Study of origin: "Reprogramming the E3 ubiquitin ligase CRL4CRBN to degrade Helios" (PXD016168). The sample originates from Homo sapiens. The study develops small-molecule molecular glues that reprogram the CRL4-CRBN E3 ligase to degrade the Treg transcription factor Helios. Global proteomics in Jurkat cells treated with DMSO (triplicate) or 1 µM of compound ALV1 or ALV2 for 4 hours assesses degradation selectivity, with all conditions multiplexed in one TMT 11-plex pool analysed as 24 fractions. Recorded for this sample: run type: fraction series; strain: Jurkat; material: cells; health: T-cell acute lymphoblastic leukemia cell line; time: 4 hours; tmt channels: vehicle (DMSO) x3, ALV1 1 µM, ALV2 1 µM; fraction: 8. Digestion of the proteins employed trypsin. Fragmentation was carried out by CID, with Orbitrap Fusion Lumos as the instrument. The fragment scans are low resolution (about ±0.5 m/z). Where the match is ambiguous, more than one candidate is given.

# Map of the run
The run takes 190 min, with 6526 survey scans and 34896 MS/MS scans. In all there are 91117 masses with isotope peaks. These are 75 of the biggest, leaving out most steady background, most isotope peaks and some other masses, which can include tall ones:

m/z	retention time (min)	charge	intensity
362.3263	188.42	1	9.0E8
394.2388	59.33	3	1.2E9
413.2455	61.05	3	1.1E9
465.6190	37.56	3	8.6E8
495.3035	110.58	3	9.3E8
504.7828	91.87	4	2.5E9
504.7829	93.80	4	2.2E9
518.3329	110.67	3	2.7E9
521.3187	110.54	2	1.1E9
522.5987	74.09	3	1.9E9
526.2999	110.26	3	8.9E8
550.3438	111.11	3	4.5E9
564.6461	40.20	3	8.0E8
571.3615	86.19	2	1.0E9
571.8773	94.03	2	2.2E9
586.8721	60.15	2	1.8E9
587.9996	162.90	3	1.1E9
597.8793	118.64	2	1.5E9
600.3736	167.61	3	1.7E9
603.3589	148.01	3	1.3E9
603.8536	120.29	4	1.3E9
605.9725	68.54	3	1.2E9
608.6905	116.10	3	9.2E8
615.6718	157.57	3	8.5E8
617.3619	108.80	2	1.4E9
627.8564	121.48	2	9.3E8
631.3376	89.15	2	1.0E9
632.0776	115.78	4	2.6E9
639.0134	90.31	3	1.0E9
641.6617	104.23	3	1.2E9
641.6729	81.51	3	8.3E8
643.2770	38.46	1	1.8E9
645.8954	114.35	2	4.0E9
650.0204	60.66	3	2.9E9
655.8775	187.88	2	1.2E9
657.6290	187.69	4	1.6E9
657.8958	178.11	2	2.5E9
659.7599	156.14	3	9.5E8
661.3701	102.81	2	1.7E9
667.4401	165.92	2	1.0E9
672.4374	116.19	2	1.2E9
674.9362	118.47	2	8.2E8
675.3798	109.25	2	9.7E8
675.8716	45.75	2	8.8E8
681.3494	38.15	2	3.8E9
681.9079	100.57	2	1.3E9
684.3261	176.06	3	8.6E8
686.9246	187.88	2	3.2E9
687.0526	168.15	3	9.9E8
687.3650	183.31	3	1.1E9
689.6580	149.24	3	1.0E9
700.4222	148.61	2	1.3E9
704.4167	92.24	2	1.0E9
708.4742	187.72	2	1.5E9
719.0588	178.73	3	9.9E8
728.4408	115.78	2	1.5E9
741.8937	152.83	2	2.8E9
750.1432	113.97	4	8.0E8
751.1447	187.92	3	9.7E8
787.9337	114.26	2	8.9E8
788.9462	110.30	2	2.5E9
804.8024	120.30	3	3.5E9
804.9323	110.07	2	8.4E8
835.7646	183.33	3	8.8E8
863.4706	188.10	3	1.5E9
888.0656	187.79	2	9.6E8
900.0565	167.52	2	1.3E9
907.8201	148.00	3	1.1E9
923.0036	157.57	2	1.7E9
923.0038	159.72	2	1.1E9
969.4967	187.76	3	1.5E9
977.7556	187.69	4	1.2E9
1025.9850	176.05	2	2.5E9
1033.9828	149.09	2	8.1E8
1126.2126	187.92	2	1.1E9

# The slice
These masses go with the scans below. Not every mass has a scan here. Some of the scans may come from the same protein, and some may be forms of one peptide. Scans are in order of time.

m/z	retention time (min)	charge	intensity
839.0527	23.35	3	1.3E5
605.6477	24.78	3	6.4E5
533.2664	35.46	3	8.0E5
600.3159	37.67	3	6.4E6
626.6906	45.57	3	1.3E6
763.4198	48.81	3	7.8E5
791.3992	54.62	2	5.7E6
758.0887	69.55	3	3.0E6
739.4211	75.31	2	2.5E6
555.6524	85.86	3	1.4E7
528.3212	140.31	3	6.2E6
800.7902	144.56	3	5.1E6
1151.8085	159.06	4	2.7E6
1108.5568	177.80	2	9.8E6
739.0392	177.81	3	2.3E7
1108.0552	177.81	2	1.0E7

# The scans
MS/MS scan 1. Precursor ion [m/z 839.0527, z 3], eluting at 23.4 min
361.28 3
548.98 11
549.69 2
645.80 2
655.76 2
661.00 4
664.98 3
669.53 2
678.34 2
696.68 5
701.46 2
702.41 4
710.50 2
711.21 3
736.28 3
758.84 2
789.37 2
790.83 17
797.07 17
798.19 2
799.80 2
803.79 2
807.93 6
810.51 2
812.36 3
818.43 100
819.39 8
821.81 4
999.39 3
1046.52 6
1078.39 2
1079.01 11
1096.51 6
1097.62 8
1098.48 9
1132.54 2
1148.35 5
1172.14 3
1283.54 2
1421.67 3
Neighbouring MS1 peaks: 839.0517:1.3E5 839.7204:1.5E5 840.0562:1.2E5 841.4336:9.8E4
Best hit: (tmt)-GGLM(ox)VSEM(ox)ESHPPSQGPGDGER
Assignment confidence: low
Identified fragments:
  548.98 y11 2+
  1098.48 b20-NH3 2+
  1097.62 b20-H2O 2+
  1096.51 y11
  661.00 y13 2+
  999.39 y10
  361.28 y3

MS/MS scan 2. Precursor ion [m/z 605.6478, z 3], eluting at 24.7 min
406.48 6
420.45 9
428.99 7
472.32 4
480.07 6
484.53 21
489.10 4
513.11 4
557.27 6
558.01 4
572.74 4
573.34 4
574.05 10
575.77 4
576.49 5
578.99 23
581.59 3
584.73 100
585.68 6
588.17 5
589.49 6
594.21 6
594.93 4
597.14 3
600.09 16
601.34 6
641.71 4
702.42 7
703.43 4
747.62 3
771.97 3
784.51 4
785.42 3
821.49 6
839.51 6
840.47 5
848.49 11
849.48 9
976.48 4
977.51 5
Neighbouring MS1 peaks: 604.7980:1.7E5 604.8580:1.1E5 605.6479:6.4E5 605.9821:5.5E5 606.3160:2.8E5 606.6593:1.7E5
Best hit: (tmt)-EIETHQGQEM(ox)LVR
Assignment confidence: very high
Identified fragments:
  484.53 b6 2+
  600.09 parent-H2O 3+
  848.49 y7
  420.45 b5 2+
  702.42 b4
  557.27 y9 2+
  839.51 b5
  703.43 b4 iso1
  976.48 y8
  573.34 a3
  472.32 b2

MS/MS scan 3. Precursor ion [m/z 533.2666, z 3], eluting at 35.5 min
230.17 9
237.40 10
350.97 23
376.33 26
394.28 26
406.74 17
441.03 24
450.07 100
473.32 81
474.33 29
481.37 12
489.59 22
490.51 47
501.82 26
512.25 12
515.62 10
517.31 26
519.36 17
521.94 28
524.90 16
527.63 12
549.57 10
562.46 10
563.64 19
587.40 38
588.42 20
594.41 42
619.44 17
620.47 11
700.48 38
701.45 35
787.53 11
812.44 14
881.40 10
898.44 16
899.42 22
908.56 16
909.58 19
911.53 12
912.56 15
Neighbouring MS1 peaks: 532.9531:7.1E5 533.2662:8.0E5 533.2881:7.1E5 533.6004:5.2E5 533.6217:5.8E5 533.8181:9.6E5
Best hit: (tmt)-ATANLPSYNM(ox)DR
Assignment confidence: high
Identified fragments:
  450.07 y7 2+
  473.32 b3
  700.48 b5
  587.40 b4
  474.33 b3 iso1
  563.64 y9 2+
  898.44 y7
  527.63 parent-H2O 3+

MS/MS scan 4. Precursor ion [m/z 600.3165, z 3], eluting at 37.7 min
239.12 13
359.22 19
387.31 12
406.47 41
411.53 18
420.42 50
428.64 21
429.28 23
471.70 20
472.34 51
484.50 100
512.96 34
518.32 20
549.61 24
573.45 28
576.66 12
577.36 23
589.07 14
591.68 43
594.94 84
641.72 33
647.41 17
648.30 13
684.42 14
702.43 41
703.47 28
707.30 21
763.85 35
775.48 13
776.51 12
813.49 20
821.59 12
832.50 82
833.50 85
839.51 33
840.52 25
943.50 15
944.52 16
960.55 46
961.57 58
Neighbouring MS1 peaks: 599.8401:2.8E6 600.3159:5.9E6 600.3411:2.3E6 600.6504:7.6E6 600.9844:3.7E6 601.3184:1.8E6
Compared with scan 2, the neutral mass is about 15.99 Da lighter. Recurring here: that scan's b2, b4, b5, b5 2+ and b6 2+. Moved by the same mass, divided by the ion's charge: scan 2's y7 to 832.50, y8 to 960.55, y9 2+ to 549.61.
Best hit: (tmt)-EIETHQGQEMLVR
Assignment confidence: very high
Identified fragments:
  484.50 b6 2+
  832.50 y7
  472.34 b2
  420.42 b5 2+
  960.55 y8
  702.43 b4
  763.85 b11 2+
  512.96 b7 2+
  641.72 b9 2+
  839.51 b5
  573.45 a3
  549.61 y9 2+
  707.30 b10 2+
  518.32 y4
  359.22 b1
  647.41 y5
  943.50 y8-NH3
  684.42 b4-H2O
  775.48 y6
  387.31 y3

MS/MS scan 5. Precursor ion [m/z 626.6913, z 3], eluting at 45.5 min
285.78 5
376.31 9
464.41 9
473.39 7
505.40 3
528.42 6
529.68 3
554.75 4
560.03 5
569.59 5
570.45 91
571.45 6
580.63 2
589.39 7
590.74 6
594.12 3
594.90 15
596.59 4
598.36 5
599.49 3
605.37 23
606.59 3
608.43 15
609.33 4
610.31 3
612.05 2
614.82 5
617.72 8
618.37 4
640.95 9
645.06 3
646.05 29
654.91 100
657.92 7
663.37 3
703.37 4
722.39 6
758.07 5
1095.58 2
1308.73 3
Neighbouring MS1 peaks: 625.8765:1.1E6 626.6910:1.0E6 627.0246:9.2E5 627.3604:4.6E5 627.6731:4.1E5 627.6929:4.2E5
Best hit: LSYAEVC(cam)QK(tmt)PPK(tmt)
Assignment confidence: very high
Identified fragments:
  654.91 b9 2+
  570.45 y3
  646.05 b9-H2O 2+
  608.43 y6 2+
  464.41 y4 2+
  376.31 y1
  657.92 y7 2+
  473.39 y2
  571.45 y3 iso1
  528.42 y5 2+
  722.39 y8 2+
  758.07 y9 2+
  285.78 y3 2+
  703.37 b10 2+
  663.37 b6
  1308.73 b9

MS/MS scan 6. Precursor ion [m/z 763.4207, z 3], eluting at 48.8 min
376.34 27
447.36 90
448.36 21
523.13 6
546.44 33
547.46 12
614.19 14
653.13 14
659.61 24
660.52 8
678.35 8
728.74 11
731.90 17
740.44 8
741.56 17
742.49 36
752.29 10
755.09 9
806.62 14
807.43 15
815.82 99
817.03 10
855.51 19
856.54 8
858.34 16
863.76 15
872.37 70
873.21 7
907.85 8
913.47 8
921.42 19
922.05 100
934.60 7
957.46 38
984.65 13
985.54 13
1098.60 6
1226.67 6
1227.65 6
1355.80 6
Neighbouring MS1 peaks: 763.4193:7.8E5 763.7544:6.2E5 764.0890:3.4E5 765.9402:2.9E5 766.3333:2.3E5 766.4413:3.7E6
Best hit: (tmt)-QQQQIENQQQM(ox)LVAK(tmt)
Assignment confidence: very high
Identified fragments:
  815.82 b11 2+
  447.36 y2
  872.37 b12 2+
  957.46 b14 2+
  742.49 b4
  546.44 y3
  376.34 y1
  659.61 y4
  448.36 y2 iso1
  921.42 b13 2+
  855.51 b5
  614.19 b8 2+
  806.62 y5 or b11-H2O 2+
  653.13 y9 2+
  984.65 b6
  547.46 y3 iso1
  660.52 y4 iso1
  856.54 b5 iso1
  934.60 y6
  1226.67 b8
  1098.60 b7
  1227.65 b8 iso1

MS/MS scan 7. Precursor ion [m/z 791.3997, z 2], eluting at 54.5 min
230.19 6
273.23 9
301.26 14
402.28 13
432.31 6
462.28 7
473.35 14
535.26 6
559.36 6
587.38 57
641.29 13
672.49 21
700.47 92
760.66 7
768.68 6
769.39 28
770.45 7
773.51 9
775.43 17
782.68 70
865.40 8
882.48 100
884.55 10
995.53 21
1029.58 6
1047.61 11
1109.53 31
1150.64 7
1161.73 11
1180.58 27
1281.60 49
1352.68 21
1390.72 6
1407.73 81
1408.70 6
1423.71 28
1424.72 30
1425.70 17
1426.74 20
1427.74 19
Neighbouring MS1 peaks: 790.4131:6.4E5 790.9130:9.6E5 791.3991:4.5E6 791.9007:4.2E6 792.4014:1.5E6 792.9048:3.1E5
Against scan 3, the neutral mass is about 15.99 Da lighter. Recurring here: that scan's b3, b4 and b5. Shifted by that mass: that scan's y7 to 882.48.
Best hit: (tmt)-ATANLPSYNMDR
Assignment confidence: very high
Identified fragments:
  882.48 y7
  700.47 b5
  1407.73 b11
  782.68 parent-H2O 2+
  587.38 b4
  1281.60 y11
  1109.53 y9
  1180.58 y10
  672.49 a5
  995.53 y8
  301.26 b1
  473.35 b3
  641.29 y11 2+
  402.28 b2
  1047.61 b8
  1161.73 b9
  884.55 b7
  273.23 a1
  865.40 y7-NH3
  1029.58 b8-H2O
  1390.72 b11-NH3
  535.26 y4
  559.36 a4
  1408.70 b11 iso1

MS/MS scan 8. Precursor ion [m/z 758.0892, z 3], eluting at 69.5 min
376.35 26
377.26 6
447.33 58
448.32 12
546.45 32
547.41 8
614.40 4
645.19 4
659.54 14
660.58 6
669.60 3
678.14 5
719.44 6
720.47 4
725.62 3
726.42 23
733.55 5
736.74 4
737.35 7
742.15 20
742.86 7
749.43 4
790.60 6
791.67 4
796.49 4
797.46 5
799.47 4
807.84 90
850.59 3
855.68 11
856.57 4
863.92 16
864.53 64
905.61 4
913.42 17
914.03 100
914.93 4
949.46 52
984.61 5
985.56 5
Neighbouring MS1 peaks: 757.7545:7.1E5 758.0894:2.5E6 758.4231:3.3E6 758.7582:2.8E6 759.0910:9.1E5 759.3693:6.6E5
Relative to scan 6, this peptide measures about 15.99 Da lighter. The peaks in common include scan 6's b6, y1, y2, y3 and y4. Moved by the same mass, divided by the ion's charge: scan 6's b11 2+ to 807.84, b12 2+ to 863.92, b13 2+ to 913.42, b14 2+ to 949.46.
Best hit: (tmt)-QQQQIENQQQMLVAK(tmt)
Assignment confidence: very high
Identified fragments:
  807.84 b11 2+
  447.33 y2
  949.46 b14 2+
  546.45 y3
  376.35 y1
  742.15 b10 2+
  913.42 b13 2+
  863.92 b12 2+
  659.54 y4
  448.32 y2 iso1
  855.68 b5 or b12-NH3 2+
  547.41 y3 iso1
  377.26 y1 iso1
  660.58 y4 iso1
  790.60 y5
  984.61 b6
  614.40 b3
  791.67 y5 iso1

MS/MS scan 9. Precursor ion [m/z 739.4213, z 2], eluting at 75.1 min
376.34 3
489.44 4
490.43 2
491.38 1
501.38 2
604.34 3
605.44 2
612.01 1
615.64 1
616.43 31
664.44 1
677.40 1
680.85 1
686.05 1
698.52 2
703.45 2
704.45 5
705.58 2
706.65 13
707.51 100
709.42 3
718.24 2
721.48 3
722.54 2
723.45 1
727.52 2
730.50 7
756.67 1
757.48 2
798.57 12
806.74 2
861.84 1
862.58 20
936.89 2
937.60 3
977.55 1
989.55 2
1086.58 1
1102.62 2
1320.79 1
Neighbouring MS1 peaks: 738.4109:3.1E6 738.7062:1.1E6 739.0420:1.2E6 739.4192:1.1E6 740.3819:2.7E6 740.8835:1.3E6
Best hit: (tmt)-SALDPM(ox)ELK(tmt)
Assignment confidence: very high
Identified fragments:
  616.43 b4
  862.58 y5
  730.50 parent-H2O 2+
  489.44 y2
  376.34 y1
  501.38 b3
  1102.62 b8
  989.55 b7
  490.43 y2 iso1

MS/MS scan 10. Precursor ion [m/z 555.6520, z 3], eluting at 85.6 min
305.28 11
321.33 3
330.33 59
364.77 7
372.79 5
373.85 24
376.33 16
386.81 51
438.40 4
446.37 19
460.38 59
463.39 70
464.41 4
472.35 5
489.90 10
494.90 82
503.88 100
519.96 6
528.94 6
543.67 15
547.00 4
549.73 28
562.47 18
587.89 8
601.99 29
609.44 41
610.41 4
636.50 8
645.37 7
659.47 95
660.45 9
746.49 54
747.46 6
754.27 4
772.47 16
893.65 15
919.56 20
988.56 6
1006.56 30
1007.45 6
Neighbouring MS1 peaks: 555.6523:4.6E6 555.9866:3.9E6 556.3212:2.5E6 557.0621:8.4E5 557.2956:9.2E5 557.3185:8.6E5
Best hit: (tmt)-IEHYFSPVSK(tmt)
Assignment confidence: very high
Identified fragments:
  503.88 b6 2+
  659.47 y4
  494.90 b6-H2O 2+
  463.39 y2
  330.33 y4 2+
  460.38 b5 2+
  746.49 y5
  386.81 b4 2+
  609.44 b3
  1006.56 b6
  601.99 b8 2+
  549.73 parent-H2O 3+
  373.85 y5 2+
  919.56 b5
  446.37 y2-NH3
  562.47 y3
  376.33 y1
  772.47 b4
  893.65 y6
  305.28 b3 2+
  660.45 y4 iso1
  636.50 b9-H2O 2+
  364.77 y5-H2O 2+
  645.37 b9 2+
  528.94 y7 2+
  519.96 y7-H2O 2+
  747.46 y5 iso1
  988.56 b6-H2O
  1007.45 b6 iso1
  472.35 b2
  464.41 y2 iso1
  438.40 y6-H2O 2+
  610.41 b3 iso1

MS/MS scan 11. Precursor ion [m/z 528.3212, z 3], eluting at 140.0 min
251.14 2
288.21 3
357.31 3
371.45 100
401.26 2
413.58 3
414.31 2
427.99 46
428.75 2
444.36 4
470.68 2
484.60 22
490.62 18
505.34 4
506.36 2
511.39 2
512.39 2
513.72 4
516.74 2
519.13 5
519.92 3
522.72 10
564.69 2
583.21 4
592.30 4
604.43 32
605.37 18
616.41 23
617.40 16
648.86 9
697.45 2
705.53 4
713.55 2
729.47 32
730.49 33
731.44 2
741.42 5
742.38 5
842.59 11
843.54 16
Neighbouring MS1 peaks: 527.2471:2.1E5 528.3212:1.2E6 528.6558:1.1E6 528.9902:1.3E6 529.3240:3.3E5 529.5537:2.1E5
Best hit: (tmt)-SSTVHILSQLLR
Assignment confidence: very high
Identified fragments:
  371.45 b5 2+
  427.99 b6 2+
  729.47 y6
  604.43 b4
  616.41 y5
  484.60 b7 2+
  490.62 y8 2+
  842.59 y7
  522.72 parent-H2O 3+
  648.86 b10 2+
  741.42 b5
  505.34 b3
  288.21 y2
  512.39 y4-NH3
  511.39 y4-H2O
  401.26 y3

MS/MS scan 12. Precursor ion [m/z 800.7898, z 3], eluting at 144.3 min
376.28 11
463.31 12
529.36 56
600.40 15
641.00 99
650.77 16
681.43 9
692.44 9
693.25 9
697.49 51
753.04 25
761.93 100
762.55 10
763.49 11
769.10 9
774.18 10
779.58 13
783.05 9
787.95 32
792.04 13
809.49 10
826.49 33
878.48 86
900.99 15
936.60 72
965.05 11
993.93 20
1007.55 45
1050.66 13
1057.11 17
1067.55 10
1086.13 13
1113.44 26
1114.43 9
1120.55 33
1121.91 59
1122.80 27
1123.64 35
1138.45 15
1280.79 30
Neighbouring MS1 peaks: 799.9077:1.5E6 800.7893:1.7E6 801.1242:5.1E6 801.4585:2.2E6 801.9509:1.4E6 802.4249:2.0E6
Best hit: (tmt)-ALDYADELPK(tmt)PEQLAIR
Assignment confidence: very high
Identified fragments:
  761.93 y11 2+
  641.00 y9 2+
  878.48 b6
  936.60 y14 2+
  529.36 b3
  697.49 y10 2+
  1007.55 b7
  826.49 y7
  1120.55 b8
  787.95 b10 2+
  1280.79 y9
  1113.44 b16 2+
  753.04 y11-H2O 2+
  993.93 y15 2+
  1057.11 b15 2+
  900.99 b12 2+
  600.40 y5
  1050.66 y16 2+
  763.49 b5
  965.05 b13 2+
  809.49 y7-NH3
  692.44 b4

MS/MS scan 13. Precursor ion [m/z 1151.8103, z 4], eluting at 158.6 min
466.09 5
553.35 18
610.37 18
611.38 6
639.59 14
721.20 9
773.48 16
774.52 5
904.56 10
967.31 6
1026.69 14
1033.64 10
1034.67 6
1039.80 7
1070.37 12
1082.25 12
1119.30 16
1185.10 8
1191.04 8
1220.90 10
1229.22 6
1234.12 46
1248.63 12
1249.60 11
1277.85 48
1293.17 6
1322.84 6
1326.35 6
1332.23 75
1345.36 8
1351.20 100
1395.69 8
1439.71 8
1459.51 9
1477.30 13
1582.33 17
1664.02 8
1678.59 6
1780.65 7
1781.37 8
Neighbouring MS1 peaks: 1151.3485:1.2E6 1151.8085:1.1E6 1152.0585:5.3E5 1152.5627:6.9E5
Best hit: (tmt)-LPPQQHIYAYPQQMHTPPVQSSSAC(cam)MFSQEMYGPPALR selected as M+2
Assignment confidence: moderate
Identified fragments:
  1277.85 b9
  610.37 y6
  553.35 y5
  773.48 y7
  1119.30 b27 3+
  639.59 b9 2+
  1248.63 y11
  1082.25 b16 2+
  1249.60 y11 iso1
  1220.90 y22 2+
  1033.64 y9
  904.56 y8
  721.20 b10 2+
  1395.69 y12
  1780.65 y31 2+
  611.38 y6 iso1
  1034.67 y9 iso1
  774.52 y7 iso1
  466.09 b6 2+

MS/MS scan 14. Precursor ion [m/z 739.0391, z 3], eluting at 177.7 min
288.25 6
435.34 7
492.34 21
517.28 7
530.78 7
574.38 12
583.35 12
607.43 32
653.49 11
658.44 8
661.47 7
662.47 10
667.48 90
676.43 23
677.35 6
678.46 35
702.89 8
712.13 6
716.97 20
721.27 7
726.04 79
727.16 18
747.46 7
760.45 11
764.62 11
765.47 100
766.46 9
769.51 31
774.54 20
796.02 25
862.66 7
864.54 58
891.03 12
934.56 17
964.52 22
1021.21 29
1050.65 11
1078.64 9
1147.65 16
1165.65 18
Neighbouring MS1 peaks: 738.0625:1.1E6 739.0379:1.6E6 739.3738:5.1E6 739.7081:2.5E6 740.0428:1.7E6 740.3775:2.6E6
Best hit: (tmt)-LSGSSLC(cam)SGSWVSADGFLR
Assignment confidence: very high
Identified fragments:
  765.47 y7
  667.48 b11-H2O 2+
  726.04 b12 2+
  864.54 y8
  678.46 y6
  607.43 y5
  769.51 b13 2+
  1021.21 b18 2+
  796.02 b14-H2O 2+
  676.43 b11 2+
  964.52 b17 2+
  492.34 y4
  774.54 b6
  716.97 b12-H2O 2+
  1165.65 b10
  934.56 b7
  1147.65 b10-H2O
  583.35 b10 2+
  891.03 b16 2+
  574.38 b4
  1050.65 y9
  760.45 b13-H2O 2+
  1078.64 b9
  766.46 y7 iso1
  747.46 y7-H2O
  530.78 b9-H2O 2+
  721.27 y13 2+
  661.47 b5
  435.34 y3
  862.66 b15 2+
  288.25 y2

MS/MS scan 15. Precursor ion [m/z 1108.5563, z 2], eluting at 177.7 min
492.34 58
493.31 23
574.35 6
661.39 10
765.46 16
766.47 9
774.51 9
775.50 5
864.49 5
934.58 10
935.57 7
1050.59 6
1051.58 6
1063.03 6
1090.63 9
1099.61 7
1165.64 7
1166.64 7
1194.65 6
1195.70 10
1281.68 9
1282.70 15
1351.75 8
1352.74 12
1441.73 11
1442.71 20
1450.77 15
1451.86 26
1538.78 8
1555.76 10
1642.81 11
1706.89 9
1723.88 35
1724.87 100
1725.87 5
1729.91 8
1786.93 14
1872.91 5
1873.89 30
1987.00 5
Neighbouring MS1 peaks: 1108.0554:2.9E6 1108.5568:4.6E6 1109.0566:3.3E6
Best hit: (tmt)-LSGSSLC(cam)SGSWVSADGFLR selected as M+1
Assignment confidence: very high
Identified fragments:
  492.34 y4
  1723.88 b15
  493.31 y4 iso1
  765.46 y7
  1450.77 b12
  1441.73 y13
  661.39 b5
  934.58 b7
  766.47 y7 iso1
  1281.68 y12
  774.51 b6
  1706.89 b15-NH3
  1351.75 b11
  1165.64 b10
  935.57 b7 iso1
  574.35 b4
  1194.65 y11
  1872.91 y18
  775.50 b6 iso1
  864.49 y8

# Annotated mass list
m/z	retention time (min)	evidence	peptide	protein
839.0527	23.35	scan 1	(tmt)-GGLM(ox)VSEM(ox)ESHPPSQGPGDGER (uncertain)	PRPF40A, if the peptide is right
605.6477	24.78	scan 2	(tmt)-EIETHQGQEM(ox)LVR	FAM111A
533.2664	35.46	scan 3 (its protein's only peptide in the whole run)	(tmt)-ATANLPSYNM(ox)DR	UBAC1 (rests on one peptide)
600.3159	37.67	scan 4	(tmt)-EIETHQGQEMLVR	FAM111A
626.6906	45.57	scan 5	LSYAEVC(cam)QK(tmt)PPK(tmt)	LARP4
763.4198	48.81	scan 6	(tmt)-QQQQIENQQQM(ox)LVAK(tmt)	PPP1R13B
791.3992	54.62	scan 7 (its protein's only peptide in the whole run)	(tmt)-ATANLPSYNMDR	UBAC1 (rests on one peptide)
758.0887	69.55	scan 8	(tmt)-QQQQIENQQQMLVAK(tmt)	PPP1R13B
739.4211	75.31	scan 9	(tmt)-SALDPM(ox)ELK(tmt)	TTF2
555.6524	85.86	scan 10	(tmt)-IEHYFSPVSK(tmt)	FAM111A
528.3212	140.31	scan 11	(tmt)-SSTVHILSQLLR	TTF2
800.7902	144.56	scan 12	(tmt)-ALDYADELPK(tmt)PEQLAIR	RANBP2
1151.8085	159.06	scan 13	(tmt)-LPPQQHIYAYPQQMHTPPVQSSSAC(cam)MFSQEMYGPPALR selected as M+2 (uncertain)	RANBP2, if the peptide is right
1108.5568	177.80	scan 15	(tmt)-LSGSSLC(cam)SGSWVSADGFLR selected as M+1	PRPF40A
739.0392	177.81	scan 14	(tmt)-LSGSSLC(cam)SGSWVSADGFLR	PRPF40A
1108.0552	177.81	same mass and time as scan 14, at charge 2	(tmt)-LSGSSLC(cam)SGSWVSADGFLR	PRPF40A

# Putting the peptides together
- Scans 2, 4 and 10: 2 peptides of Serine protease FAM111A (FAM111A, Q96PZ2). These scans cover residues 21-30 and 117-129 of its 611 residues.
- Scans 9 and 11: 2 peptides of Transcription termination factor 2 (TTF2, Q9UNY4). These scans cover residues 911-922 and 935-943 of its 1162 residues.